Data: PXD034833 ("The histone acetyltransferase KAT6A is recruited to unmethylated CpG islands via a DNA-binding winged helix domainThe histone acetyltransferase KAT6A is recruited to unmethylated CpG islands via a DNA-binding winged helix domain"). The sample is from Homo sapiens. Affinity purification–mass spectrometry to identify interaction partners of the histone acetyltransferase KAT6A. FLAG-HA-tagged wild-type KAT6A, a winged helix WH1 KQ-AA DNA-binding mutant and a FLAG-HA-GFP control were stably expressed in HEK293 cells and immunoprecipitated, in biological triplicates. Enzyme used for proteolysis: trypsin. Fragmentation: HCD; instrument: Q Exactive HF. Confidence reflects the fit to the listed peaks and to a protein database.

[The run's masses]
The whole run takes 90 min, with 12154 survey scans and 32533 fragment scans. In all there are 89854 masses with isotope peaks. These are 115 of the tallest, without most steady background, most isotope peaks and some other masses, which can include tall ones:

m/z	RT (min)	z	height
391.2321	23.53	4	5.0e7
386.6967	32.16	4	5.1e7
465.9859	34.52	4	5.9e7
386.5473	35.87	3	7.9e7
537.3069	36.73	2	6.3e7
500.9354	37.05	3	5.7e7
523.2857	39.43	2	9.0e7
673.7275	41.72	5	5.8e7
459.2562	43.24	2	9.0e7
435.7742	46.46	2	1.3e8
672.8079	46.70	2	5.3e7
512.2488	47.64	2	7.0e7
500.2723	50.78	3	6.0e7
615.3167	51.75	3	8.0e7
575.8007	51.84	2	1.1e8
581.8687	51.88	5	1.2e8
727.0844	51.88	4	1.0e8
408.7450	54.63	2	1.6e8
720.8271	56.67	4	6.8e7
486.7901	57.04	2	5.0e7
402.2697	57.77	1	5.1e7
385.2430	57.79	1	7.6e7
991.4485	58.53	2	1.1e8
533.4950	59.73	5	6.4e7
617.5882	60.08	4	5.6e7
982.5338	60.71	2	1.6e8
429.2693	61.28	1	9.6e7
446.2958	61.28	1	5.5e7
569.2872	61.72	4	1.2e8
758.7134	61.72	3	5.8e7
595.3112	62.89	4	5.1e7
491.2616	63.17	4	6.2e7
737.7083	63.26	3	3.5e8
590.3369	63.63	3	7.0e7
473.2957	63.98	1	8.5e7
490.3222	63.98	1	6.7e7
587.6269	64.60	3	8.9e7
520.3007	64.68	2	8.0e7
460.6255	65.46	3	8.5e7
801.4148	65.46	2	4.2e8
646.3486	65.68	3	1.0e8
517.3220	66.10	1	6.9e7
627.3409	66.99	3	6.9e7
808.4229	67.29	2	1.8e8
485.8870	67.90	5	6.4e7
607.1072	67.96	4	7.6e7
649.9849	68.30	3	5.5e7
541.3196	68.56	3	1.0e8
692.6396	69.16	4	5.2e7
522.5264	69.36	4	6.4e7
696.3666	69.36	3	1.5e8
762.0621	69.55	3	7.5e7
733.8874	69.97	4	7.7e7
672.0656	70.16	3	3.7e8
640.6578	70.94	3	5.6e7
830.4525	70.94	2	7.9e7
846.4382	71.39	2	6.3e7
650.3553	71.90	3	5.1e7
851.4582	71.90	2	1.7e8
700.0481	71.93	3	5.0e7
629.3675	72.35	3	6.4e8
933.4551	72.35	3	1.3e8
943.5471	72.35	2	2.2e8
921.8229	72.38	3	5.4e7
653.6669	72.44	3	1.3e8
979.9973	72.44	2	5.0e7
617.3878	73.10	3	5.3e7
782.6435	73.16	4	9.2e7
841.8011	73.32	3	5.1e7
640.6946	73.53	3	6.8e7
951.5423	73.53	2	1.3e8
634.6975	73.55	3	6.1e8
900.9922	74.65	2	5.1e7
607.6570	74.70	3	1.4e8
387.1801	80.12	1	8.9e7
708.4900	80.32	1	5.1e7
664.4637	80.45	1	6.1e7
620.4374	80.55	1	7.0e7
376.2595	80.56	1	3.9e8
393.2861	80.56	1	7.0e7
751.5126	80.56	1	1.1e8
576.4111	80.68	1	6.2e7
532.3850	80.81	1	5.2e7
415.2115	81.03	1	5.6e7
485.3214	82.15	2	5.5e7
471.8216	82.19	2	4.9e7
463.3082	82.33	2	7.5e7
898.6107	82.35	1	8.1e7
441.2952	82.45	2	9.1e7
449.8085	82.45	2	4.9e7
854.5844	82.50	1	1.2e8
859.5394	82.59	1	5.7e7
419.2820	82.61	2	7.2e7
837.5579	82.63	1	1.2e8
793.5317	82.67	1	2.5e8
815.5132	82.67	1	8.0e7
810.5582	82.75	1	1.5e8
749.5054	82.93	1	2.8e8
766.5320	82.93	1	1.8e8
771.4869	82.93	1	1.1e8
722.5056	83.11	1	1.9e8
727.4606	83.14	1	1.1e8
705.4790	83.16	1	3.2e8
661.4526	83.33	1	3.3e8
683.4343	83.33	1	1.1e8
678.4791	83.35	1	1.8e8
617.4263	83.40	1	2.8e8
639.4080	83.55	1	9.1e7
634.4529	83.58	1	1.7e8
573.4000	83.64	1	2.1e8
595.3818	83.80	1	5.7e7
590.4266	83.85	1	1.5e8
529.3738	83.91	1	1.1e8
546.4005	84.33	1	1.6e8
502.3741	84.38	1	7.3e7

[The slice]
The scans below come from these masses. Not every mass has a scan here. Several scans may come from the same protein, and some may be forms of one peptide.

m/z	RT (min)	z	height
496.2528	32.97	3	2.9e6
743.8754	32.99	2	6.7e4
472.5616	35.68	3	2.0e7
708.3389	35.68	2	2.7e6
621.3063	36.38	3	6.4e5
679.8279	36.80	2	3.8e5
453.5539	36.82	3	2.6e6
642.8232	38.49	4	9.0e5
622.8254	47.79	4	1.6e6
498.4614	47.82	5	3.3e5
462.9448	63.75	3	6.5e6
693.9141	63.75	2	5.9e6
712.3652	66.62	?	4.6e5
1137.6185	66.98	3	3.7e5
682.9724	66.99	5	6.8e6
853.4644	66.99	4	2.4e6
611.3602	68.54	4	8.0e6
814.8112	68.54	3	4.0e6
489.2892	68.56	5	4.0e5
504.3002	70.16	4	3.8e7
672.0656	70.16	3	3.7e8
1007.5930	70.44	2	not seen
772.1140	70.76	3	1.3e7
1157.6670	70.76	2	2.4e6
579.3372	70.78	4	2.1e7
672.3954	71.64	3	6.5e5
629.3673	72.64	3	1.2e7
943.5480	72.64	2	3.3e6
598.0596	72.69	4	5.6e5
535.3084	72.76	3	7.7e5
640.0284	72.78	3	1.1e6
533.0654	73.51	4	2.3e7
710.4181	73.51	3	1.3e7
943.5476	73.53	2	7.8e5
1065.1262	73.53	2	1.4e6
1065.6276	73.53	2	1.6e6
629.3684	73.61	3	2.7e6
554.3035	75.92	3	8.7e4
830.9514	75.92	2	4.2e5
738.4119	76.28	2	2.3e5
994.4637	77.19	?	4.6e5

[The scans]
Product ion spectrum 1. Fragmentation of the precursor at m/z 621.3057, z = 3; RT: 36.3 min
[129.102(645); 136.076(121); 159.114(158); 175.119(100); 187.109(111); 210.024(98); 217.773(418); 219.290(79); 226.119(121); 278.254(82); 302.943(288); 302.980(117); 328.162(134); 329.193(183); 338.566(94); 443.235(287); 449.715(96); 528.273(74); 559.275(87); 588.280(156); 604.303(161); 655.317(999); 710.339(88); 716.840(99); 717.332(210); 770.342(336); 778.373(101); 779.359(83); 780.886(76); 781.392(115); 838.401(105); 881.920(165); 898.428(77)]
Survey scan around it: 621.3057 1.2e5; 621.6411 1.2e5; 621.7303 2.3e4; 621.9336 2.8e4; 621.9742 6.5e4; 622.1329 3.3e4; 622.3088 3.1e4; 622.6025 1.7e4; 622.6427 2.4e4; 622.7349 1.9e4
Assignments: [(175.119, "y1"), (329.193, "y3"), (443.235, "y4"), (655.317, "y6"), (328.162, "y6++"), (770.342, "y7"), (898.428, "y8"), (449.715, "y8++"), (716.840, "y13++"), (780.886, "y14++"), (838.401, "y15++"), (559.275, "y15+++"), (881.920, "y16++"), (588.280, "y16+++"), (187.109, "b2"), (604.303, "b11++"), (710.339, "b13++"), (159.114, "a2"), (136.076, "Y immonium"), (781.392, "y14++ isotope")]
Shortlist:
  VSN[Deamidated]KGLNSYKDPDNPGR, 0.60
  VSNKGLN[Deamidated]SYKDPDNPGR, 0.35
Too few site-determining ions to place the modification firmly.

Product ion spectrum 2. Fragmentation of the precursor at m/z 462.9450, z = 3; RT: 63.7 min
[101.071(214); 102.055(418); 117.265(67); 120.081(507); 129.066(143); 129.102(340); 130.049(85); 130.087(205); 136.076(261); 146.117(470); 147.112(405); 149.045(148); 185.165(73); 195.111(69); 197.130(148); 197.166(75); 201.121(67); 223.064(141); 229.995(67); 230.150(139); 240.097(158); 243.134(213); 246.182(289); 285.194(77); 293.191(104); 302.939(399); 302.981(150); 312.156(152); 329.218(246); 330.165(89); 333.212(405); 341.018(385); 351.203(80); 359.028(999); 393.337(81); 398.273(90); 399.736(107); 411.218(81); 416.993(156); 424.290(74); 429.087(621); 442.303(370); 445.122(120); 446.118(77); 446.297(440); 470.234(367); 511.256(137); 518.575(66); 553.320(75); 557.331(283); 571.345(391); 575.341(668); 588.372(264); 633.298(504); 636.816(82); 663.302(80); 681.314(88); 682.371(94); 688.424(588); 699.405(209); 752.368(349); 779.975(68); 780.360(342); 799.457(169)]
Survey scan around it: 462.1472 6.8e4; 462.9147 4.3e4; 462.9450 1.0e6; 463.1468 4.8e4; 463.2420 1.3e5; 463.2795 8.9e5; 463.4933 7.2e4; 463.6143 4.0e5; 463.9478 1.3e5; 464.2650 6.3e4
Assignments: [(147.112, "y1"), (246.182, "y2"), (333.212, "y3"), (446.297, "y4"), (575.341, "y5"), (688.424, "y6"), (230.150, "b2"), (329.218, "b3"), (442.303, "b4"), (571.345, "b5"), (699.405, "b6"), (129.102, "y1-H2O"), (130.087, "y1-NH3"), (557.331, "y5-H2O"), (799.457, "y7-NH3"), (399.736, "y7-H2O++"), (424.290, "b4-H2O"), (682.371, "b6-NH3"), (312.156, "internal-ELS-H2O"), (330.165, "internal-ELS"), (101.071, "Q immonium"), (102.055, "E immonium")]
Shortlist:
  KTVLEQLELSVK, 0.99

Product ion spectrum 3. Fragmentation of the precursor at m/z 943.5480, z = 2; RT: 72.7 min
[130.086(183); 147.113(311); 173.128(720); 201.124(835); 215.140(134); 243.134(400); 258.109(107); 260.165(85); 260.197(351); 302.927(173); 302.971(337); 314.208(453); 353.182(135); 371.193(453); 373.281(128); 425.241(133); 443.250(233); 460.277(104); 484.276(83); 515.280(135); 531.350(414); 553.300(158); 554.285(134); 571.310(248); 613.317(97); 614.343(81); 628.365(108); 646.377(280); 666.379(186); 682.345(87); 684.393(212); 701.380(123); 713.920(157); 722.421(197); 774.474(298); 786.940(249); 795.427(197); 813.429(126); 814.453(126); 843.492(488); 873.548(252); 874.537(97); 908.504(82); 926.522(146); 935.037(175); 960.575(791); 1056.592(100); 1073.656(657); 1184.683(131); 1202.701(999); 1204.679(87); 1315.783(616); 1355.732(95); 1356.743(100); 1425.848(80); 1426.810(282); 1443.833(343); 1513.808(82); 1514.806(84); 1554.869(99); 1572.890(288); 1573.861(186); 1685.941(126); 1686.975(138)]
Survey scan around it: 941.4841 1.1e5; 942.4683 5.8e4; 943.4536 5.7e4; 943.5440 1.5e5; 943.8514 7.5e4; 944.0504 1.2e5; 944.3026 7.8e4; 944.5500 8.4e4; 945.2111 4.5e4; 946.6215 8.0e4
Assignments: [(147.113, "y1"), (260.197, "y2"), (373.281, "y3"), (531.350, "y5"), (646.377, "y6"), (774.474, "y7"), (873.548, "y8"), (960.575, "y9"), (1073.656, "y10"), (1202.701, "y11"), (1315.783, "y12"), (1443.833, "y13"), (722.421, "y13++"), (1572.890, "y14"), (786.940, "y14++"), (843.492, "y15++"), (201.124, "b2"), (314.208, "b3"), (443.250, "b4"), (571.310, "b5"), (684.393, "b6"), (813.429, "b7"), (926.522, "b8"), (1355.732, "b12"), (1513.808, "b14"), (130.086, "y1-NH3"), (628.365, "y6-H2O"), (1184.683, "y11-H2O"), (1425.848, "y13-H2O"), (1426.810, "y13-NH3"), (713.920, "y13-NH3++"), (1554.869, "y14-H2O"), (425.241, "b4-H2O"), (553.300, "b5-H2O"), (554.285, "b5-NH3"), (666.379, "b6-H2O"), (795.427, "b7-H2O"), (908.504, "b8-H2O"), (173.128, "a2"), (935.037, "precursor-NH3++"), (215.140, "internal-TI"), (243.134, "internal-LE"), (258.109, "internal-EQ"), (353.182, "internal-LEQ-H2O"), (371.193, "internal-LEQ"), (484.276, "internal-LEQL"), (1356.743, "b12 isotope"), (1514.806, "b14 isotope")]
Shortlist:
  TVLEQLELSVKDGTILK, 0.99

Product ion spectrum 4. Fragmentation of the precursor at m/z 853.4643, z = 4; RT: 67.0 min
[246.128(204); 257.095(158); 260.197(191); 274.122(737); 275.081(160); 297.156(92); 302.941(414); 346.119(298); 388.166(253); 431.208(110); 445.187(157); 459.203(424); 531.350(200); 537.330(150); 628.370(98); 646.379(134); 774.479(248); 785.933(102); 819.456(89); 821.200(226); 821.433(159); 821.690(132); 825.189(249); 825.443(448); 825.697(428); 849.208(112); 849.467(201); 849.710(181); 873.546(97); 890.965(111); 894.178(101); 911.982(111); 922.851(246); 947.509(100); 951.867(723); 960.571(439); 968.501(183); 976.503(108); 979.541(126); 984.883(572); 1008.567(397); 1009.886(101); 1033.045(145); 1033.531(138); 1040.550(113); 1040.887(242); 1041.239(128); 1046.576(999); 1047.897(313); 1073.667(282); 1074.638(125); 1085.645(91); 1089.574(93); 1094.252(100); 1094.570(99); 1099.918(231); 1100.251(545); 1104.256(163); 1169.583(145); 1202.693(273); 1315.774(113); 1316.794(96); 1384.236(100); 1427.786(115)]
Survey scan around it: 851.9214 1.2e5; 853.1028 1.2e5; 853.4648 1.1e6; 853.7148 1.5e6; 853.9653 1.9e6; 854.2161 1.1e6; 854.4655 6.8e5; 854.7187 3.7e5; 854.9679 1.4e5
Against scan 3, this peptide measures about 1524.75 Da heavier. Recurring here: that scan's y5, y6, y7, y8, y9, y10, y11 and y12.
Assignments: [(260.197, "y2"), (531.350, "y5"), (646.379, "y6"), (774.479, "y7"), (873.546, "y8"), (960.571, "y9"), (1073.667, "y10"), (537.330, "y10++"), (1202.693, "y11"), (1315.774, "y12"), (1085.645, "y19++"), (922.851, "y25+++"), (951.867, "y26+++"), (984.883, "y27+++"), (1008.567, "y28+++"), (1046.576, "y29+++"), (1099.918, "y30+++"), (825.189, "y30++++"), (274.122, "b2"), (388.166, "b3"), (459.203, "b4"), (1169.583, "b21++"), (628.370, "y6-H2O"), (246.128, "a2"), (431.208, "a4"), (849.208, "precursor-NH3++++"), (275.081, "internal-C[Carbamidomethyl]N"), (346.119, "internal-C[Carbamidomethyl]NA"), (445.187, "internal-C[Carbamidomethyl]NAV"), (825.443, "y30++++ isotope"), (825.697, "y30++++ 2nd isotope"), (849.467, "precursor-NH3++++ isotope"), (1100.251, "y30+++ isotope")]
Shortlist:
  IC[Carbamidomethyl]NAVSSSHGLDRKTVLEQLELSVKDGTILK, 0.99

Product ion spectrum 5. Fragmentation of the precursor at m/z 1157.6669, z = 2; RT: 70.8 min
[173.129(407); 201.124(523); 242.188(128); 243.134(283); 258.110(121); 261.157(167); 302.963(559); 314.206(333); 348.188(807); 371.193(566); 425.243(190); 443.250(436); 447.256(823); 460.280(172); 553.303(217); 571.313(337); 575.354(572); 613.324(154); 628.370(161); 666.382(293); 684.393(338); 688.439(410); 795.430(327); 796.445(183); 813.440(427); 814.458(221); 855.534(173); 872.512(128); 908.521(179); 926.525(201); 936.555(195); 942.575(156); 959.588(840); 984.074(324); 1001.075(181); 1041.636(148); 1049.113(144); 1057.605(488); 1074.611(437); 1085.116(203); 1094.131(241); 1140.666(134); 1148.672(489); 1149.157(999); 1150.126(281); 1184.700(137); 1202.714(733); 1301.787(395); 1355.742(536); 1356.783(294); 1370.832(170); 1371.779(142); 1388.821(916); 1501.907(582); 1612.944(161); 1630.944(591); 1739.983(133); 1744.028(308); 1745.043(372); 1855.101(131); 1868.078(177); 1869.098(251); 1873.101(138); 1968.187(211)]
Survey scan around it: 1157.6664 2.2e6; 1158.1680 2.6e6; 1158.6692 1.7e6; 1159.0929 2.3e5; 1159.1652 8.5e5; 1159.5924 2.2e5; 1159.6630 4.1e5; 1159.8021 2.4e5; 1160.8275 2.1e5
Against scan 3, this peptide measures about 428.24 Da heavier. Shared peaks include that scan's b2, b3, b4, b5, b6, b7, b8 and b12. Moved by the same mass: that scan's y1 to 575.354 (y5 here), y2 to 688.439 (y6 here), y5 to 959.588 (y9 here), y6 to 1074.611 (y10 here), y7 to 1202.714 (y11 here).
Assignments: [(261.157, "y2"), (348.188, "y3"), (447.256, "y4"), (575.354, "y5"), (688.439, "y6"), (959.588, "y9"), (1074.611, "y10"), (1202.714, "y11"), (1301.787, "y12"), (1388.821, "y13"), (1501.907, "y14"), (1630.944, "y15"), (1744.028, "y16"), (872.512, "y16++"), (936.555, "y17++"), (1001.075, "y18++"), (1057.605, "y19++"), (201.124, "b2"), (314.206, "b3"), (443.250, "b4"), (571.313, "b5"), (684.393, "b6"), (813.440, "b7"), (926.525, "b8"), (1355.742, "b12"), (1739.983, "b16"), (1868.078, "b17"), (984.074, "b18++"), (942.575, "y9-NH3"), (1184.700, "y11-H2O"), (1371.779, "y13-NH3"), (1612.944, "y15-H2O"), (1049.113, "y19-NH3++"), (425.243, "b4-H2O"), (553.303, "b5-H2O"), (666.382, "b6-H2O"), (795.430, "b7-H2O"), (908.521, "b8-H2O"), (173.129, "a2"), (1148.672, "precursor-H2O++"), (1149.157, "precursor-NH3++"), (242.188, "internal-LK"), (243.134, "internal-LE"), (258.110, "internal-EQ"), (371.193, "internal-LEQ"), (1745.043, "y16 isotope")]
Shortlist:
  TVLEQLELSVKDGTILKVSNK, 0.99

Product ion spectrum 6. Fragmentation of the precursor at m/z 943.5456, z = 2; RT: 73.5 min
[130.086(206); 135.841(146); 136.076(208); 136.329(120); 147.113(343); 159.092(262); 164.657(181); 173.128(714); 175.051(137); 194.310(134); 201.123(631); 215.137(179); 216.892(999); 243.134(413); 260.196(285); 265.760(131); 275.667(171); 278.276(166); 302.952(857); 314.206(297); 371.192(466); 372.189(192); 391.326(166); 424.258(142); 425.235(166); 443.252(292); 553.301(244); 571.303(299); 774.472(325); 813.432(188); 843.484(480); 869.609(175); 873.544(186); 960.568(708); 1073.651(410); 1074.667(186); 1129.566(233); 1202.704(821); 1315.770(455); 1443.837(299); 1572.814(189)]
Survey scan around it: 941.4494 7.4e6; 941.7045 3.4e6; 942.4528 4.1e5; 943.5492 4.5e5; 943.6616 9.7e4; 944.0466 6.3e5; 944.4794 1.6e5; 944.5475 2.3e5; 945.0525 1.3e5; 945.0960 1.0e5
Same precursor as scan 3. Shared peaks include scan 3's y7, y8, y9, y10, y11, y12, y13 and y15++.
Assignments: [(147.113, "y1"), (260.196, "y2"), (774.472, "y7"), (873.544, "y8"), (960.568, "y9"), (1073.651, "y10"), (1202.704, "y11"), (1315.770, "y12"), (1443.837, "y13"), (843.484, "y15++"), (201.123, "b2"), (314.206, "b3"), (443.252, "b4"), (571.303, "b5"), (813.432, "b7"), (130.086, "y1-NH3"), (425.235, "b4-H2O"), (553.301, "b5-H2O"), (173.128, "a2"), (215.137, "internal-TI"), (243.134, "internal-LE"), (371.192, "internal-LEQ")]
Shortlist:
  TVLEQLELSVKDGTILK, 0.99

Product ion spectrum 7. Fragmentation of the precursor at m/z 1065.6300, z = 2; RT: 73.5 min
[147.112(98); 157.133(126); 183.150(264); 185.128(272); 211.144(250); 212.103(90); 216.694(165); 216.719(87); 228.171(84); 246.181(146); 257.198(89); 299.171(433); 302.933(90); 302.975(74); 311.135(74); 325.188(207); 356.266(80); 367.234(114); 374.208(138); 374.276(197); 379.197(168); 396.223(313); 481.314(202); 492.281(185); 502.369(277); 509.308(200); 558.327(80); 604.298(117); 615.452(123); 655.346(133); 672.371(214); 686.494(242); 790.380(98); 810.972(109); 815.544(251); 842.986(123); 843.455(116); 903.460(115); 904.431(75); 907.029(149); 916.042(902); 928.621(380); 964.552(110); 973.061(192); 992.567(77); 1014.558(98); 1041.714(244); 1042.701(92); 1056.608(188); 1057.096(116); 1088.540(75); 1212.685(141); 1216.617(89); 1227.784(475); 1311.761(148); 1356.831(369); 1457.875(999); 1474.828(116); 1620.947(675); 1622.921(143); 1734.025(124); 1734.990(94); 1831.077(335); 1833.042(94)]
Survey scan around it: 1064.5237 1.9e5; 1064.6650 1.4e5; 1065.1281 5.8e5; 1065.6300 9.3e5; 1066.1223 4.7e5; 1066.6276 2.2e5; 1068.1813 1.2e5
Assignments: [(147.112, "y1"), (246.181, "y2"), (374.276, "y3"), (502.369, "y4"), (615.452, "y5"), (686.494, "y6"), (815.544, "y7"), (928.621, "y8"), (1041.714, "y9"), (1227.784, "y10"), (1356.831, "y11"), (1457.875, "y12"), (1620.947, "y13"), (810.972, "y13++"), (1734.025, "y14"), (1831.077, "y15"), (916.042, "y15++"), (973.061, "y16++"), (185.128, "b2"), (299.171, "b3"), (396.223, "b4"), (509.308, "b5"), (672.371, "b6"), (1088.540, "b9"), (228.171, "y2-H2O"), (356.266, "y3-H2O"), (907.029, "y15-H2O++"), (964.552, "y16-NH3++"), (379.197, "b4-NH3"), (492.281, "b5-NH3"), (655.346, "b6-NH3"), (157.133, "a2"), (481.314, "a5"), (1056.608, "precursor-NH3++"), (183.150, "internal-PL-CO"), (211.144, "internal-PL"), (212.103, "internal-NP"), (257.198, "internal-KK"), (325.188, "internal-NPL"), (374.208, "internal-PLY"), (604.298, "internal-PLYTE"), (790.380, "internal-PLYTEW")]
Shortlist:
  LANPLYTEWILEAIKKVK isolated at M+1, 0.90

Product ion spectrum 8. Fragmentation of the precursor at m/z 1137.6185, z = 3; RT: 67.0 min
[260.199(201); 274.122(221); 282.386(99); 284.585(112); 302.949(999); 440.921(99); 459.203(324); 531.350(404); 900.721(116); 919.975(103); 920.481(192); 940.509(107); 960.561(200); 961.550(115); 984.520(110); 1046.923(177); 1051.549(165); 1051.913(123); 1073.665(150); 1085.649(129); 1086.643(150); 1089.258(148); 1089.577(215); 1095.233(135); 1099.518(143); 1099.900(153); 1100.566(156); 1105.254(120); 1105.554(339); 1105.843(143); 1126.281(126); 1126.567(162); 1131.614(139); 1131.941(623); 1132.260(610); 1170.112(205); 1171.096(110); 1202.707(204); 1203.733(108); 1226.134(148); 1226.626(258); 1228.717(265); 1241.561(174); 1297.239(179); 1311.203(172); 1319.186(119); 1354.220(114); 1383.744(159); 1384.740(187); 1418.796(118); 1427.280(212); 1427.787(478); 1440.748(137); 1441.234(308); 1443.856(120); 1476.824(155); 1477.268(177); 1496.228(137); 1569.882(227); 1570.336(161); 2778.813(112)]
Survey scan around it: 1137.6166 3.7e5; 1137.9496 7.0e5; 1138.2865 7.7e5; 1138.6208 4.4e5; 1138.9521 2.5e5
The same neutral mass as scan 4, at another charge and at about the same time. Shared peaks include that scan's b2, b4, y2, y5, y9, y10, y11 and y19++.
Assignments: [(260.199, "y2"), (531.350, "y5"), (960.561, "y9"), (1073.665, "y10"), (1202.707, "y11"), (1443.856, "y13"), (1085.649, "y19++"), (1383.744, "y25++"), (1427.280, "y26++"), (1476.824, "y27++"), (274.122, "b2"), (459.203, "b4"), (1241.561, "b12"), (919.975, "b17++"), (984.520, "b18++"), (1226.134, "b22++"), (1319.186, "b24++"), (1440.748, "b26++"), (1418.796, "y26-NH3++"), (1131.614, "precursor-H2O+++"), (1131.941, "precursor-NH3+++"), (920.481, "b17++ isotope"), (1226.626, "b22++ isotope"), (1427.787, "y26++ isotope")]
Shortlist:
  IC[Carbamidomethyl]NAVSSSHGLDRKTVLEQLELSVKDGTILK, 0.90

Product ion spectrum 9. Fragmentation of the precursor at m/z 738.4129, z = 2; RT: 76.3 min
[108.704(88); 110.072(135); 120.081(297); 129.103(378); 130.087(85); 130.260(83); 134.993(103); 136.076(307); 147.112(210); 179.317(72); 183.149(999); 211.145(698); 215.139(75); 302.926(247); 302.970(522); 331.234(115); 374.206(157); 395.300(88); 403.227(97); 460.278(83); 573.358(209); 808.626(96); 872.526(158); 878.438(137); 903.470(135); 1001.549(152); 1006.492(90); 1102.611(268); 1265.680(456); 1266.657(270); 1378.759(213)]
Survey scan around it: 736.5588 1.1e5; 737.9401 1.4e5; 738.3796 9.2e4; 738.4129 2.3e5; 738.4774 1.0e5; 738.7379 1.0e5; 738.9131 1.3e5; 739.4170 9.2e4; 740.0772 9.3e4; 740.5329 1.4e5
Assignments: [(147.112, "y1"), (331.234, "y3"), (460.278, "y4"), (573.358, "y5"), (872.526, "y7"), (1001.549, "y8"), (1102.611, "y9"), (1265.680, "y10"), (1378.759, "y11"), (211.145, "b2"), (374.206, "b3"), (903.470, "b7"), (129.103, "y1-H2O"), (130.087, "y1-NH3"), (183.149, "a2"), (136.076, "Y immonium")]
Shortlist:
  PLYTEWILEAIK, 0.99

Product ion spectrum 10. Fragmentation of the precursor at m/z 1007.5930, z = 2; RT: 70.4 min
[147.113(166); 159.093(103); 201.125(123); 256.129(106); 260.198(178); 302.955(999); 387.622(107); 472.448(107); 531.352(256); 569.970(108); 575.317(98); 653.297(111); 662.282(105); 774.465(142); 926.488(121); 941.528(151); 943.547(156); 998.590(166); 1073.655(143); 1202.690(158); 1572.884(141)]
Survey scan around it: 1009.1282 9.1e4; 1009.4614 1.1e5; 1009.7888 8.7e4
Against scan 3, this peptide measures about 128.09 Da heavier. Recurring here: that scan's y1, y2, y5, y7, y10, y11 and y14. Moved by the same mass: that scan's b7 to 941.528 (b8 here).
Assignments: [(147.113, "y1"), (260.198, "y2"), (531.352, "y5"), (774.465, "y7"), (1073.655, "y10"), (1202.690, "y11"), (1572.884, "y14"), (943.547, "y17++"), (941.528, "b8"), (998.590, "precursor-H2O++"), (201.125, "internal-TV")]
Shortlist:
  KTVLEQLELSVKDGTILK, 0.90

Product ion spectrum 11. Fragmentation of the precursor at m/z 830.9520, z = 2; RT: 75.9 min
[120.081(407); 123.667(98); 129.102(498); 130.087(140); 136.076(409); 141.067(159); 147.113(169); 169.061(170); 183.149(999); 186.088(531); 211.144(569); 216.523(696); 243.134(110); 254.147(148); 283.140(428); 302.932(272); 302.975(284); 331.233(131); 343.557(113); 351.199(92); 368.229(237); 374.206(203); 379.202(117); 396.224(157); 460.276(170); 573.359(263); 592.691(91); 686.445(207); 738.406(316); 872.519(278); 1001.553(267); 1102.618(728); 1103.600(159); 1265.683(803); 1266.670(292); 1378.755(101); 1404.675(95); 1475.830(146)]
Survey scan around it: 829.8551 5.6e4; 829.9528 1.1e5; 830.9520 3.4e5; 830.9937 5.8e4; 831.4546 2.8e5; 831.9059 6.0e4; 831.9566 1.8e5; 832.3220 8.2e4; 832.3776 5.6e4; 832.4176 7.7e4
Relative to scan 9, this peptide measures about 185.08 Da heavier. Recurring here: that scan's y3, y4, y5, y7, y8, y9, y10 and y11. Moved by the same mass: scan 9's b2 to 396.224 (b4 here).
Assignments: [(147.113, "y1"), (331.233, "y3"), (460.276, "y4"), (573.359, "y5"), (686.445, "y6"), (872.519, "y7"), (1001.553, "y8"), (1102.618, "y9"), (1265.683, "y10"), (1378.755, "y11"), (1475.830, "y12"), (738.406, "y12++"), (186.088, "b2"), (283.140, "b3"), (396.224, "b4"), (129.102, "y1-H2O"), (130.087, "y1-NH3"), (169.061, "b2-NH3"), (379.202, "b4-NH3"), (368.229, "a4"), (183.149, "internal-PL-CO"), (211.144, "internal-PL"), (243.134, "internal-LE"), (374.206, "internal-PLY"), (136.076, "Y immonium")]
Shortlist:
  ANPLYTEWILEAIK, 0.99

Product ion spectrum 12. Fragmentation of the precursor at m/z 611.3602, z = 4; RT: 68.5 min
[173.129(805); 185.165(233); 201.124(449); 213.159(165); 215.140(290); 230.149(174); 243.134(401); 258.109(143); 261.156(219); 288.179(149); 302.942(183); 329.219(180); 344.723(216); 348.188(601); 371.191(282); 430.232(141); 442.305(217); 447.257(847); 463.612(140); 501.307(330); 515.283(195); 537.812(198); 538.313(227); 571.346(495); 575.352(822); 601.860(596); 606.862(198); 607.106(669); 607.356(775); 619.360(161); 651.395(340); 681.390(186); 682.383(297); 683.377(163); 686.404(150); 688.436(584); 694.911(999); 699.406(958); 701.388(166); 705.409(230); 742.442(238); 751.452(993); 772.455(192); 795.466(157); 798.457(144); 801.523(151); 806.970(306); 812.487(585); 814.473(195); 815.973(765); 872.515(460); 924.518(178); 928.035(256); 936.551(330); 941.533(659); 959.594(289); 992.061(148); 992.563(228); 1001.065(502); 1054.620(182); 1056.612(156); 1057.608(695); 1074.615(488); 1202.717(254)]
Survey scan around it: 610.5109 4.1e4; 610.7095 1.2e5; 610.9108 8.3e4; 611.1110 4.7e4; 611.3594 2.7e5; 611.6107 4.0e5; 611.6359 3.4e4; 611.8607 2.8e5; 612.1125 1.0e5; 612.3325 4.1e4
Against scan 5, this peptide measures about 128.09 Da heavier. Shared peaks include that scan's y6, y9, y10, y11, y16++, y17++, y18++ and y19++. Shifted by that mass: that scan's b2 to 329.219 (b3 here), b3 to 442.305 (b4 here), b4 to 571.346 (b5 here), b5 to 699.406 (b6 here), b6 to 812.487 (b7 here).
Assignments: [(261.156, "y2"), (348.188, "y3"), (447.257, "y4"), (575.352, "y5"), (288.179, "y5++"), (688.436, "y6"), (344.723, "y6++"), (801.523, "y7"), (959.594, "y9"), (1074.615, "y10"), (537.812, "y10++"), (1202.717, "y11"), (601.860, "y11++"), (651.395, "y12++"), (694.911, "y13++"), (463.612, "y13+++"), (751.452, "y14++"), (501.307, "y14+++"), (815.973, "y15++"), (872.515, "y16++"), (936.551, "y17++"), (1001.065, "y18++"), (1057.608, "y19++"), (705.409, "y19+++"), (230.149, "b2"), (329.219, "b3"), (442.305, "b4"), (571.346, "b5"), (699.406, "b6"), (812.487, "b7"), (941.533, "b8"), (1054.620, "b9"), (430.232, "y4-NH3"), (1056.612, "y10-H2O"), (686.404, "y13-NH3++"), (742.442, "y14-H2O++"), (806.970, "y15-H2O++"), (928.035, "y17-NH3++"), (992.061, "y18-H2O++"), (992.563, "y18-NH3++"), (681.390, "b6-H2O"), (682.383, "b6-NH3"), (795.466, "b7-NH3"), (606.862, "precursor-H2O++++"), (607.106, "precursor-NH3++++"), (173.129, "internal-TV-CO"), (185.165, "internal-VL-CO"), (201.124, "internal-TV"), (213.159, "internal-VL"), (215.140, "internal-TI"), (243.134, "internal-LE"), (258.109, "internal-EQ"), (371.191, "internal-LEQ"), (538.313, "y10++ isotope"), (607.356, "precursor-NH3++++ isotope")]
Shortlist:
  KTVLEQLELSVKDGTILKVSNK, 0.99

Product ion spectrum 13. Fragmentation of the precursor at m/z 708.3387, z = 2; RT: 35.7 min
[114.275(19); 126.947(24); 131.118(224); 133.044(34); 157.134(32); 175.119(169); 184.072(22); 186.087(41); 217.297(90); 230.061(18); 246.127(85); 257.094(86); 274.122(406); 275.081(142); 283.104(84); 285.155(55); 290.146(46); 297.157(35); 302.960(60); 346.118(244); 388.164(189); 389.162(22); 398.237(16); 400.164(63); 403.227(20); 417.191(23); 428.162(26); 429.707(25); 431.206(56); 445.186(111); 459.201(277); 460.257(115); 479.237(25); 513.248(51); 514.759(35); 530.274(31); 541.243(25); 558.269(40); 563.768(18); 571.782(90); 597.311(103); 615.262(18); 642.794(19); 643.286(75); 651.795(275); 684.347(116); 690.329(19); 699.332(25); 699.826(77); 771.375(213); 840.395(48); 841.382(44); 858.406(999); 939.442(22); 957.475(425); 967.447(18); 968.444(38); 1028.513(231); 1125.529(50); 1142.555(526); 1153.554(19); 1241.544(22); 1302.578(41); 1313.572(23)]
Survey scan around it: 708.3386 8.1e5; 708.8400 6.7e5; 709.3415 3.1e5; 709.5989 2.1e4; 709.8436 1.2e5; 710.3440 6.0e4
Against scan 4, the neutral mass is about 1995.17 Da lighter. Shared peaks include that scan's b2, b3 and b4.
Assignments: [(175.119, "y1"), (290.146, "y2"), (403.227, "y3"), (597.311, "y5"), (684.347, "y6"), (771.375, "y7"), (858.406, "y8"), (429.707, "y8++"), (957.475, "y9"), (479.237, "y9++"), (1028.513, "y10"), (514.759, "y10++"), (1142.555, "y11"), (571.782, "y11++"), (1302.578, "y12"), (651.795, "y12++"), (274.122, "b2"), (388.164, "b3"), (459.201, "b4"), (558.269, "b5"), (563.768, "b11++"), (840.395, "y8-H2O"), (841.382, "y8-NH3"), (1125.529, "y11-NH3"), (642.794, "y12-H2O++"), (643.286, "y12-NH3++"), (541.243, "b5-NH3"), (246.127, "a2"), (431.206, "a4"), (530.274, "a5"), (699.332, "precursor-H2O++"), (699.826, "precursor-NH3++"), (186.087, "internal-NA"), (275.081, "internal-C[Carbamidomethyl]N"), (285.155, "internal-NAV"), (346.118, "internal-C[Carbamidomethyl]NA"), (445.186, "internal-C[Carbamidomethyl]NAV"), (133.044, "C(cam) immonium")]
Shortlist:
  IC[Carbamidomethyl]NAVSSSHGLDR, 0.99

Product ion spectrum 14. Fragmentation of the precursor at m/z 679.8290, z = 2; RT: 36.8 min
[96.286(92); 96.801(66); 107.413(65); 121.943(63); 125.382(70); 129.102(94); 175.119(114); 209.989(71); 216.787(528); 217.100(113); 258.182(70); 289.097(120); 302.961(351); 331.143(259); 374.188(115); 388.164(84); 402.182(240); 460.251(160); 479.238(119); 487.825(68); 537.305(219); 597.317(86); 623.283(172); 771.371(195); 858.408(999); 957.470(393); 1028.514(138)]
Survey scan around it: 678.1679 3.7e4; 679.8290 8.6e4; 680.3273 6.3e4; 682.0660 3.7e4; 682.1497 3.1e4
Compared with scan 13, this peptide measures about 57.02 Da lighter. Shared peaks include that scan's y1, y5, y7, y8, y9, y9++ and y10. Moved by the same mass, divided by the ion's charge: that scan's b2 to 217.100, b3 to 331.143, b4 to 402.182, y12++ to 623.283.
Assignments: [(175.119, "y1"), (460.251, "y4"), (597.317, "y5"), (771.371, "y7"), (858.408, "y8"), (957.470, "y9"), (479.238, "y9++"), (1028.514, "y10"), (623.283, "y12++"), (217.100, "b2"), (331.143, "b3"), (402.182, "b4"), (374.188, "a4"), (289.097, "internal-CNA"), (388.164, "internal-CNAV")]
Shortlist:
  ICNAVSSSHGLDR, 0.99

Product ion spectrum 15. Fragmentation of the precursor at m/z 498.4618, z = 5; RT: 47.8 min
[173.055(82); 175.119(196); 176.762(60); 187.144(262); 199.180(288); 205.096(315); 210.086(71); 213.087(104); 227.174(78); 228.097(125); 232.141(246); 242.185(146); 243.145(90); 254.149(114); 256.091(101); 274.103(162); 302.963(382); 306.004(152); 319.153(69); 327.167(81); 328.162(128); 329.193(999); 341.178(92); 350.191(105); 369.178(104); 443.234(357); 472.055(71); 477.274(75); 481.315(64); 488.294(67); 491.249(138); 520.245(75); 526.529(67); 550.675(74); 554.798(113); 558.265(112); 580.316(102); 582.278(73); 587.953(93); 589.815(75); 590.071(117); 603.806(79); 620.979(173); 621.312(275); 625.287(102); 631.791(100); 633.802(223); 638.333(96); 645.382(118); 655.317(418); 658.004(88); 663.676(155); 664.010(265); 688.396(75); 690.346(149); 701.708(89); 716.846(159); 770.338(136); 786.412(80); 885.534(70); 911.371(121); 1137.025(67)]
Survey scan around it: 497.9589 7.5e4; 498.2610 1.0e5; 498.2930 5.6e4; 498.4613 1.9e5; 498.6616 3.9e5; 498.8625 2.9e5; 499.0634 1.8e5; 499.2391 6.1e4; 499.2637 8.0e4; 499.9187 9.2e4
Assignments: [(175.119, "y1"), (232.141, "y2"), (329.193, "y3"), (443.234, "y4"), (558.265, "y5"), (655.317, "y6"), (328.162, "y6++"), (770.338, "y7"), (631.791, "y11++"), (716.846, "y13++"), (587.953, "y16+++"), (620.979, "y17+++"), (663.676, "y18+++"), (173.055, "b2"), (274.103, "b3"), (319.153, "y6-H2O++"), (256.091, "b3-H2O"), (369.178, "b4-H2O"), (199.180, "internal-IL-CO"), (213.087, "internal-DP"), (227.174, "internal-IL"), (242.185, "internal-LK"), (243.145, "internal-NK"), (621.312, "y17+++ isotope"), (664.010, "y18+++ isotope")]
Shortlist:
  DGTILKVSNKGLNSYKDPDNPGR, 0.99

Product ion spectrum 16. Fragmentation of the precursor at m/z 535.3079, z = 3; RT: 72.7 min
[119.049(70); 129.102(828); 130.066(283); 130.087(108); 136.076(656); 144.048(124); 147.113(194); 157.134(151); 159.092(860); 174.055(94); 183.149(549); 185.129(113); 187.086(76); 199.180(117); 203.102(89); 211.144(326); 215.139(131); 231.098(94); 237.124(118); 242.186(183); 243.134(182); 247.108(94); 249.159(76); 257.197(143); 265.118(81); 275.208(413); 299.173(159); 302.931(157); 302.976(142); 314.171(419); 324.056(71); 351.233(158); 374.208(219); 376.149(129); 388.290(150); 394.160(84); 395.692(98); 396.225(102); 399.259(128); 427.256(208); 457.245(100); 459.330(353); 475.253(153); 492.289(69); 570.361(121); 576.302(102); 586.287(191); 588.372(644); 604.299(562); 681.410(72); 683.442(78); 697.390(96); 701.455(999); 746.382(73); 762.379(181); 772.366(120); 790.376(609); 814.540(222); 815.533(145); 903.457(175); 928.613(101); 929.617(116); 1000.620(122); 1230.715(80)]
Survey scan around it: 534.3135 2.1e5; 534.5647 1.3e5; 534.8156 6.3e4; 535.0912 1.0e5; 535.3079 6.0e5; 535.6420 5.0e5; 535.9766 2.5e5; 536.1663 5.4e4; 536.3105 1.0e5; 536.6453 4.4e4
Compared with scan 9, this peptide measures about 128.09 Da heavier. Shared peaks include that scan's b2, b3, b7 and y1. Moved by the same mass: that scan's y3 to 459.330 (y4 here), y4 to 588.372 (y5 here), y5 to 701.455 (y6 here), y7 to 1000.620 (y8 here), y9 to 1230.715 (y10 here).
Assignments: [(147.113, "y1"), (275.208, "y2"), (388.290, "y3"), (459.330, "y4"), (588.372, "y5"), (701.455, "y6"), (351.233, "y6++"), (814.540, "y7"), (1000.620, "y8"), (1230.715, "y10"), (697.390, "y11++"), (211.144, "b2"), (374.208, "b3"), (475.253, "b4"), (604.299, "b5"), (790.376, "b6"), (903.457, "b7"), (129.102, "y1-H2O"), (130.087, "y1-NH3"), (257.197, "y2-H2O"), (570.361, "y5-H2O"), (683.442, "y6-H2O"), (399.259, "y7-NH3++"), (457.245, "b4-H2O"), (586.287, "b5-H2O"), (772.366, "b6-H2O"), (183.149, "a2"), (576.302, "a5"), (762.379, "a6"), (157.134, "internal-AI-CO"), (185.129, "internal-AI"), (203.102, "internal-TE-CO"), (215.139, "internal-LE-CO"), (231.098, "internal-TE"), (237.124, "internal-YT-CO"), (242.186, "internal-IK"), (243.134, "internal-LE"), (247.108, "internal-YT-H2O"), (265.118, "internal-YT"), (314.171, "internal-LEA"), (376.149, "internal-YTE-H2O"), (394.160, "internal-YTE"), (427.256, "internal-ILEA"), (136.076, "Y immonium"), (159.092, "W immonium")]
Shortlist:
  PLYTEWILEAIKK, 0.99

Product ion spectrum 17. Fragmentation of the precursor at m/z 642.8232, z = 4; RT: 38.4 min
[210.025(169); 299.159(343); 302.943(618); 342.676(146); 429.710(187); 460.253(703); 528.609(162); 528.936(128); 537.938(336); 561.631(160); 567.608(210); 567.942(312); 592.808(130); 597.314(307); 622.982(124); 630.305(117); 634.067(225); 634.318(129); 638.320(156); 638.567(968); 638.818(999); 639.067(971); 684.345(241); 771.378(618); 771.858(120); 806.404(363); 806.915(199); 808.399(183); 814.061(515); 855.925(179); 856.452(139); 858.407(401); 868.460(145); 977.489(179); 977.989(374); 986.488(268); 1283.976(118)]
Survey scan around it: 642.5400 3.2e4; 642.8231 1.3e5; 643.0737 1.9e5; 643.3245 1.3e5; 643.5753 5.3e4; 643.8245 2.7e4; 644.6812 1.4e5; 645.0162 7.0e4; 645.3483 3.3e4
Assignments: [(460.253, "y4"), (597.314, "y5"), (299.159, "y5++"), (684.345, "y6"), (342.676, "y6++"), (771.378, "y7"), (858.407, "y8"), (429.710, "y8++"), (567.608, "y15+++"), (814.061, "y21+++"), (868.460, "b7"), (806.404, "b13++"), (537.938, "b13+++"), (855.925, "b14++"), (986.488, "b17++"), (977.489, "b17-H2O++"), (977.989, "b17-NH3++"), (638.320, "precursor-H2O++++"), (638.567, "precursor-NH3++++"), (567.942, "y15+++ isotope"), (638.818, "precursor-NH3++++ isotope"), (639.067, "precursor-NH3++++ 2nd isotope")]
Shortlist:
  QKQR[Methyl]PSEERIC[Carbamidomethyl]NAVSSSHGLDR, 0.30
  QKQRPSEER[Methyl]IC[Carbamidomethyl]NAVSSSHGLDR, 0.30
  QK[Methyl]QRPSEERIC[Carbamidomethyl]NAVSSSHGLDR, 0.25
Too few site-determining ions to place the modification firmly.

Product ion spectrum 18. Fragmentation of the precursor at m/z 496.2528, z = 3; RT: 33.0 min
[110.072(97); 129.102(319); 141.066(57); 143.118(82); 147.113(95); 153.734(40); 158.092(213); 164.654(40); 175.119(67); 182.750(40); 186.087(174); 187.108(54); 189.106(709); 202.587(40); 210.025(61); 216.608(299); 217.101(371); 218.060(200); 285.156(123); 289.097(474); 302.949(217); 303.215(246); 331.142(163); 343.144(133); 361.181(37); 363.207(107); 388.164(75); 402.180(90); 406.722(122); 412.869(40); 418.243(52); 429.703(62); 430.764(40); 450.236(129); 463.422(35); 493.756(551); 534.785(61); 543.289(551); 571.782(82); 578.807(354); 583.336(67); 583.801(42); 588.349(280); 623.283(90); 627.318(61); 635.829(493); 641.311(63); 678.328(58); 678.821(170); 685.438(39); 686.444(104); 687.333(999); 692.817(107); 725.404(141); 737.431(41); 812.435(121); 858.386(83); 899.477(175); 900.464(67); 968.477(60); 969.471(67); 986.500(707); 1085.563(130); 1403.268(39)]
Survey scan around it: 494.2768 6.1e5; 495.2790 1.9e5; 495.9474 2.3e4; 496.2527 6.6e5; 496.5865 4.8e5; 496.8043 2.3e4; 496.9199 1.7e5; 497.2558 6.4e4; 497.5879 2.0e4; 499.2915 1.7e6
Against scan 14, the neutral mass is about 128.09 Da heavier. The peaks in common include that scan's b2, b3 and b4. Shifted by that mass: that scan's y1 to 303.215 (y2 here), y4 to 588.349 (y5 here), y5 to 725.404 (y6 here), y7 to 899.477 (y8 here), y8 to 986.500 (y9 here).
Assignments: [(147.113, "y1"), (303.215, "y2"), (418.243, "y3"), (588.349, "y5"), (725.404, "y6"), (363.207, "y6++"), (812.435, "y7"), (406.722, "y7++"), (899.477, "y8"), (450.236, "y8++"), (986.500, "y9"), (493.756, "y9++"), (1085.563, "y10"), (543.289, "y10++"), (578.807, "y11++"), (635.829, "y12++"), (687.333, "y13++"), (217.101, "b2"), (331.142, "b3"), (402.180, "b4"), (129.102, "y1-H2O"), (969.471, "y9-NH3"), (627.318, "y12-NH3++"), (678.328, "y13-H2O++"), (678.821, "y13-NH3++"), (189.106, "a2"), (158.092, "internal-NA-CO"), (186.087, "internal-NA"), (187.108, "internal-VS"), (218.060, "internal-CN"), (285.156, "internal-NAV"), (289.097, "internal-CNA"), (388.164, "internal-CNAV"), (110.072, "H immonium")]
Shortlist:
  ICNAVSSSHGLDRK, 0.99

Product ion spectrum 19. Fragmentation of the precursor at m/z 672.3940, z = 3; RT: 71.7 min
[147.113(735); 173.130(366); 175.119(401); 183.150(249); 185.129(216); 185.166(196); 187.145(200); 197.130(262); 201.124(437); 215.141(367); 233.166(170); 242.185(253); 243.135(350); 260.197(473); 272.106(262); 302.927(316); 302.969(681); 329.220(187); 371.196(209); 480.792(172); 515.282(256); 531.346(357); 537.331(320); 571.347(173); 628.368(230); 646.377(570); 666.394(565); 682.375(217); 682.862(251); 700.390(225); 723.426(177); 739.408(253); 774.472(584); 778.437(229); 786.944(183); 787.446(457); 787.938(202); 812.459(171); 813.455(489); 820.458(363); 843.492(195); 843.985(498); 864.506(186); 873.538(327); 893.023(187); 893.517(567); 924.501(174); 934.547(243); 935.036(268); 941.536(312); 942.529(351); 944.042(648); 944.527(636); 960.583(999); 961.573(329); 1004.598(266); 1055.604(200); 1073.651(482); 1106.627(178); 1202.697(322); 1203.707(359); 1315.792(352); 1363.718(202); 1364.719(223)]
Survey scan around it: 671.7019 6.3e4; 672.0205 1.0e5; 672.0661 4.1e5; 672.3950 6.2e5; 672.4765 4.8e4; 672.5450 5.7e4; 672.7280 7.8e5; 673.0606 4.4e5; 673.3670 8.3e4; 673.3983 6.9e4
Compared with scan 10, this peptide measures about 0.99 Da heavier. The peaks in common include scan 10's y1, y2, y5, y7, y10 and y11. Moved by the same mass, divided by the ion's charge: scan 10's b8 to 942.529, y17++ to 944.042.
Assignments: [(147.113, "y1"), (260.197, "y2"), (187.145, "y3++"), (531.346, "y5"), (646.377, "y6"), (774.472, "y7"), (873.538, "y8"), (960.583, "y9"), (480.792, "y9++"), (1073.651, "y10"), (537.331, "y10++"), (1202.697, "y11"), (1315.792, "y12"), (787.446, "y14++"), (843.985, "y15++"), (893.517, "y16++"), (944.042, "y17++"), (329.220, "b3"), (571.347, "b5"), (700.390, "b6"), (942.529, "b8"), (1055.604, "b9"), (935.036, "b17++"), (242.185, "y2-H2O"), (628.368, "y6-H2O"), (778.437, "y14-H2O++"), (682.375, "b6-H2O"), (924.501, "b8-H2O"), (666.394, "precursor-H2O+++"), (173.130, "internal-TV-CO"), (197.130, "internal-TI-H2O"), (201.124, "internal-TV"), (215.141, "internal-TI"), (243.135, "internal-LE"), (1203.707, "y11 isotope")]
Shortlist:
  KTVLEQ[Deamidated]LELSVKDGTILK, 0.98

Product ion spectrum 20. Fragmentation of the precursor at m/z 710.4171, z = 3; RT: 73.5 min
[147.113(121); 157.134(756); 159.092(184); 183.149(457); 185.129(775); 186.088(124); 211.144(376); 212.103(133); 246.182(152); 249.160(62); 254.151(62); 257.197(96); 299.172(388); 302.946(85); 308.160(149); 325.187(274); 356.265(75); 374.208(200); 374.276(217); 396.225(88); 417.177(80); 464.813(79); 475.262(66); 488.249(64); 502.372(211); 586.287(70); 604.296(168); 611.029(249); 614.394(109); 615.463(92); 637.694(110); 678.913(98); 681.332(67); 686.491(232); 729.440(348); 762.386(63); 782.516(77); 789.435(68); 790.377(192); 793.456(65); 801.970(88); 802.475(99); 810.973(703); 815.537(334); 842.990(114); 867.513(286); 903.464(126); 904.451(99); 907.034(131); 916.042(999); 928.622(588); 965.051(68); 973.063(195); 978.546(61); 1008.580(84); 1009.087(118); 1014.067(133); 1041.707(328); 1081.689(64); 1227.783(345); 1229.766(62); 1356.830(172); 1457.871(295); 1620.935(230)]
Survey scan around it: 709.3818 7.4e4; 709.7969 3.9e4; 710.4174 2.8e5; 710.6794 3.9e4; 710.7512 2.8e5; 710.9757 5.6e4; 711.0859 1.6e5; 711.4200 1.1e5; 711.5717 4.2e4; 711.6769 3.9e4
Compared with scan 11, the neutral mass is about 468.34 Da heavier. Recurring here: that scan's y1. Shifted by that mass: that scan's y4 to 928.622 (y8 here), y5 to 1041.707 (y9 here).
Assignments: [(147.113, "y1"), (246.182, "y2"), (374.276, "y3"), (502.372, "y4"), (686.491, "y6"), (815.537, "y7"), (928.622, "y8"), (464.813, "y8++"), (1041.707, "y9"), (1227.783, "y10"), (614.394, "y10++"), (1356.830, "y11"), (678.913, "y11++"), (1457.871, "y12"), (729.440, "y12++"), (1620.935, "y13"), (810.973, "y13++"), (867.513, "y14++"), (916.042, "y15++"), (611.029, "y15+++"), (973.063, "y16++"), (1008.580, "y17++"), (185.129, "b2"), (299.172, "b3"), (396.225, "b4"), (356.265, "y3-H2O"), (801.970, "y13-H2O++"), (907.034, "y15-H2O++"), (157.134, "a2"), (183.149, "internal-PL-CO"), (186.088, "internal-AN"), (211.144, "internal-PL"), (212.103, "internal-NP"), (257.197, "internal-KK"), (325.187, "internal-NPL"), (374.208, "internal-PLY"), (417.177, "internal-TEW"), (488.249, "internal-NPLY"), (604.296, "internal-PLYTE"), (790.377, "internal-PLYTEW"), (159.092, "W immonium"), (802.475, "y13-H2O++ isotope"), (1009.087, "y17++ isotope")]
Shortlist:
  LANPLYTEWILEAIKKVK, 0.99

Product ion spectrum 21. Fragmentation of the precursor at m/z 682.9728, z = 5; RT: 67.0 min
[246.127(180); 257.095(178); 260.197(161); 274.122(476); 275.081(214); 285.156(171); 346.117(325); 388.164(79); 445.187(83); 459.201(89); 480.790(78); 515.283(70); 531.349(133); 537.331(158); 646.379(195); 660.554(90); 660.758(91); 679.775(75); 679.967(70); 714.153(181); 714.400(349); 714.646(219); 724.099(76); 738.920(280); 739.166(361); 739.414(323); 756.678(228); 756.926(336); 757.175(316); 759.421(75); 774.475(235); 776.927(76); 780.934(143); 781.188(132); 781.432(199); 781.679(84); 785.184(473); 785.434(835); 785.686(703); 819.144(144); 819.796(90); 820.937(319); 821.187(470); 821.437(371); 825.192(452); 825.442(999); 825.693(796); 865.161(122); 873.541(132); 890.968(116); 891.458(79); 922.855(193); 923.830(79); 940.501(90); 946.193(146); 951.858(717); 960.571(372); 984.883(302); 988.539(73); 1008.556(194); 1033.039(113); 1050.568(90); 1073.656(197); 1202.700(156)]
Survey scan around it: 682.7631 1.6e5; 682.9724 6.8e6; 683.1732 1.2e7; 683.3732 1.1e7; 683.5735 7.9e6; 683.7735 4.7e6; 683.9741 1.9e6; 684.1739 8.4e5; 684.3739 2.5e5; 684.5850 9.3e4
Same neutral mass as scan 4, in a different charge state and at about the same time. The peaks in common include scan 4's y9, y10, y10++, y11, y25+++, y26+++, y27+++ and y28+++.
Assignments: [(260.197, "y2"), (531.349, "y5"), (646.379, "y6"), (774.475, "y7"), (873.541, "y8"), (960.571, "y9"), (480.790, "y9++"), (1073.656, "y10"), (537.331, "y10++"), (1202.700, "y11"), (724.099, "y19+++"), (819.144, "y22+++"), (922.855, "y25+++"), (951.858, "y26+++"), (984.883, "y27+++"), (1008.556, "y28+++"), (274.122, "b2"), (388.164, "b3"), (459.201, "b4"), (246.127, "a2"), (285.156, "internal-NAV"), (346.117, "internal-C[Carbamidomethyl]NA"), (445.187, "internal-C[Carbamidomethyl]NAV")]
Shortlist:
  IC[Carbamidomethyl]NAVSSSHGLDRKTVLEQLELSVKDGTILK, 0.99

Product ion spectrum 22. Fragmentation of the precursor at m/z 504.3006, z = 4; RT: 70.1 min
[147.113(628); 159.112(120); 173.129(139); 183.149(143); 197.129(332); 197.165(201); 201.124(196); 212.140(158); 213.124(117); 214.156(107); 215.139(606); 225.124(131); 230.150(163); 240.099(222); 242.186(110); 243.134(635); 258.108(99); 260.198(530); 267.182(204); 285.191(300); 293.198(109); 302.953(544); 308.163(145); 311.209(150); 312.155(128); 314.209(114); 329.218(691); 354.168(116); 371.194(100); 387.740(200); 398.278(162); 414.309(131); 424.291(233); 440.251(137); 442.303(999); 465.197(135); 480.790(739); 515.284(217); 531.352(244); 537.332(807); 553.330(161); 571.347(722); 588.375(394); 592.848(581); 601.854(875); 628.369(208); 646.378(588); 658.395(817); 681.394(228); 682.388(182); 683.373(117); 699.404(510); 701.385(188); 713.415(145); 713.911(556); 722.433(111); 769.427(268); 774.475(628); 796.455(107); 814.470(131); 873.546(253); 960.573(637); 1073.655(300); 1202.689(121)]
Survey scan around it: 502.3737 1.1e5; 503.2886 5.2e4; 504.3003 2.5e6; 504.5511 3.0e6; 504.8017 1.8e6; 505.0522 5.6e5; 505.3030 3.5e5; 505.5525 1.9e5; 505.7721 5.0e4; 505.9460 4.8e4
The same neutral mass as scan 10, at another charge and at about the same time. Shared peaks include scan 10's y1, y2, y5, y7 and y10.
Assignments: [(147.113, "y1"), (260.198, "y2"), (531.352, "y5"), (646.378, "y6"), (774.475, "y7"), (387.740, "y7++"), (873.546, "y8"), (960.573, "y9"), (480.790, "y9++"), (1073.655, "y10"), (537.332, "y10++"), (601.854, "y11++"), (658.395, "y12++"), (230.150, "b2"), (329.218, "b3"), (442.303, "b4"), (571.347, "b5"), (699.404, "b6"), (242.186, "y2-H2O"), (628.369, "y6-H2O"), (592.848, "y11-H2O++"), (713.415, "y13-H2O++"), (713.911, "y13-NH3++"), (212.140, "b2-H2O"), (213.124, "b2-NH3"), (311.209, "b3-H2O"), (424.291, "b4-H2O"), (553.330, "b5-H2O"), (681.394, "b6-H2O"), (414.309, "a4"), (173.129, "internal-TV-CO"), (197.129, "internal-TI-H2O"), (201.124, "internal-TV"), (215.139, "internal-TI"), (225.124, "internal-LE-H2O"), (240.099, "internal-EQ-H2O"), (243.134, "internal-LE"), (258.108, "internal-EQ"), (314.209, "internal-TVL"), (371.194, "internal-LEQ")]
Shortlist:
  KTVLEQLELSVKDGTILK, 0.99

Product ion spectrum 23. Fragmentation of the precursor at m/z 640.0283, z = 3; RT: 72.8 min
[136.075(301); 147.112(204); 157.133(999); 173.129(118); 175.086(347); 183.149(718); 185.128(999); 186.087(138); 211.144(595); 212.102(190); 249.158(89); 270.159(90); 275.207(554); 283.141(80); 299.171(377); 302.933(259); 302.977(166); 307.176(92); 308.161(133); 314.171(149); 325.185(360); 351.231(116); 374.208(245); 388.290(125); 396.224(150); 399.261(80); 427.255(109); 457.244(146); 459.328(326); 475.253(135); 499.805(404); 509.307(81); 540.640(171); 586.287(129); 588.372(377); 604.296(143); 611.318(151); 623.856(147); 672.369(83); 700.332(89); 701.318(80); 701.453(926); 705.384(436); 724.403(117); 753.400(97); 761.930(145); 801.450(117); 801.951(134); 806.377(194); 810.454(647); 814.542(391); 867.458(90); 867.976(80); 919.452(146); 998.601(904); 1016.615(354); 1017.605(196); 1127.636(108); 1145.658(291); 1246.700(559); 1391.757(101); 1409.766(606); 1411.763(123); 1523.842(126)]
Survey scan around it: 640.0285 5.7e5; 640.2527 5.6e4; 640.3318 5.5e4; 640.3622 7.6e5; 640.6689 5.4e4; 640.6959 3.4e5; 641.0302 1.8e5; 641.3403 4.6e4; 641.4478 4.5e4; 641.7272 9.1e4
Compared with scan 20, this peptide measures about 211.17 Da lighter. Recurring here: that scan's b2, b3, b4 and y1. Shifted by that mass, divided by the ion's charge: that scan's y10 to 1016.615 (y8 here), y11 to 1145.658 (y9 here), y12 to 1246.700 (y10 here), y12++ to 623.856 (y10++ here), y13 to 1409.766 (y11 here).
Assignments: [(147.112, "y1"), (275.207, "y2"), (388.290, "y3"), (459.328, "y4"), (588.372, "y5"), (701.453, "y6"), (351.231, "y6++"), (814.542, "y7"), (1016.615, "y8"), (1145.658, "y9"), (1246.700, "y10"), (623.856, "y10++"), (1409.766, "y11"), (705.384, "y11++"), (761.930, "y12++"), (810.454, "y13++"), (540.640, "y13+++"), (185.128, "b2"), (299.171, "b3"), (396.224, "b4"), (509.307, "b5"), (672.369, "b6"), (399.261, "y7-NH3++"), (998.601, "y8-H2O"), (499.805, "y8-H2O++"), (1127.636, "y9-H2O"), (1391.757, "y11-H2O"), (801.450, "y13-H2O++"), (157.133, "a2"), (183.149, "internal-PL-CO"), (186.087, "internal-AN"), (211.144, "internal-PL"), (212.102, "internal-NP"), (283.141, "internal-ANP"), (314.171, "internal-LEA"), (325.185, "internal-NPL"), (374.208, "internal-PLY"), (427.255, "internal-ILEA"), (475.253, "internal-PLYT"), (604.296, "internal-PLYTE"), (136.075, "Y immonium"), (801.951, "y13-H2O++ isotope")]
Shortlist:
  LANPLYTEW[Oxidation]ILEAIKK, 0.90

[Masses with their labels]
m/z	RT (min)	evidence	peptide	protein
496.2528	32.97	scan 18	ICNAVSSSHGLDRK	KAT6A
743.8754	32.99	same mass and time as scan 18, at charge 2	ICNAVSSSHGLDRK	KAT6A
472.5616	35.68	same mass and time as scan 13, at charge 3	IC[Carbamidomethyl]NAVSSSHGLDR	KAT6A
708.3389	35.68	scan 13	IC[Carbamidomethyl]NAVSSSHGLDR	KAT6A
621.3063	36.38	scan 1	VSN[Deamidated]KGLNSYKDPDNPGR (site uncertain)	KAT6A
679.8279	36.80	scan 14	ICNAVSSSHGLDR	KAT6A
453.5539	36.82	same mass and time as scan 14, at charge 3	ICNAVSSSHGLDR	KAT6A
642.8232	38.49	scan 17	QKQR[Methyl]PSEERIC[Carbamidomethyl]NAVSSSHGLDR (site uncertain)	KAT6A
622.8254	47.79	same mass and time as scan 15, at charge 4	DGTILKVSNKGLNSYKDPDNPGR	KAT6A
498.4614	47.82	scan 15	DGTILKVSNKGLNSYKDPDNPGR	KAT6A
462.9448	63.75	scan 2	KTVLEQLELSVK	KAT6A
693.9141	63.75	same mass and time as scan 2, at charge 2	KTVLEQLELSVK	KAT6A
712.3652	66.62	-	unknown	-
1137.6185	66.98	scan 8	IC[Carbamidomethyl]NAVSSSHGLDRKTVLEQLELSVKDGTILK	KAT6A
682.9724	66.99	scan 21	IC[Carbamidomethyl]NAVSSSHGLDRKTVLEQLELSVKDGTILK	KAT6A
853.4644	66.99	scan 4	IC[Carbamidomethyl]NAVSSSHGLDRKTVLEQLELSVKDGTILK	KAT6A
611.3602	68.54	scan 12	KTVLEQLELSVKDGTILKVSNK	KAT6A
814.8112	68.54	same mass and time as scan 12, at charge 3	KTVLEQLELSVKDGTILKVSNK	KAT6A
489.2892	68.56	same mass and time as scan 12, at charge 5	KTVLEQLELSVKDGTILKVSNK	KAT6A
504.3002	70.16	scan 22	KTVLEQLELSVKDGTILK	KAT6A
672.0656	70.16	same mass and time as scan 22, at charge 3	KTVLEQLELSVKDGTILK	KAT6A
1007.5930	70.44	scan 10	KTVLEQLELSVKDGTILK	KAT6A
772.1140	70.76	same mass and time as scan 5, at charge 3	TVLEQLELSVKDGTILKVSNK	KAT6A
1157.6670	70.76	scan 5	TVLEQLELSVKDGTILKVSNK	KAT6A
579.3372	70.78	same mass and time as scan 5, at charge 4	TVLEQLELSVKDGTILKVSNK	KAT6A
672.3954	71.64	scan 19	KTVLEQ[Deamidated]LELSVKDGTILK	KAT6A
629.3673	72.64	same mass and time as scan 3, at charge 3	TVLEQLELSVKDGTILK	KAT6A
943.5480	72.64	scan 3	TVLEQLELSVKDGTILK	KAT6A
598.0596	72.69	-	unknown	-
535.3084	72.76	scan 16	PLYTEWILEAIKK	KAT6A
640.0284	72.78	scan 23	LANPLYTEW[Oxidation]ILEAIKK	KAT6A
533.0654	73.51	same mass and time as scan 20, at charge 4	LANPLYTEWILEAIKKVK	KAT6A
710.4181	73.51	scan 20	LANPLYTEWILEAIKKVK	KAT6A
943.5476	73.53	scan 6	TVLEQLELSVKDGTILK	KAT6A
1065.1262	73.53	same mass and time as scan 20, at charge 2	LANPLYTEWILEAIKKVK	KAT6A
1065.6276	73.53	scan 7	LANPLYTEWILEAIKKVK isolated at M+1	KAT6A
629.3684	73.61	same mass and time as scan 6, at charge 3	TVLEQLELSVKDGTILK	KAT6A
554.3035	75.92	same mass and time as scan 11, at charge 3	ANPLYTEWILEAIK	KAT6A
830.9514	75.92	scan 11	ANPLYTEWILEAIK	KAT6A
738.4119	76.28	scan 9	PLYTEWILEAIK	KAT6A
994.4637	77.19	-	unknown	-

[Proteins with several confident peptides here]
- Scans 1, 2, 3, 4, 5, 6, 7, 8, 9, 10, 11, 12, 13, 14, 15, 16, 17, 18, 19, 20, 21, 22 and 23: 16 peptides of Histone acetyltransferase KAT6A (KAT6A, Q92794). These scans cover residues 4-21 and 23-79 of its 2004 residues.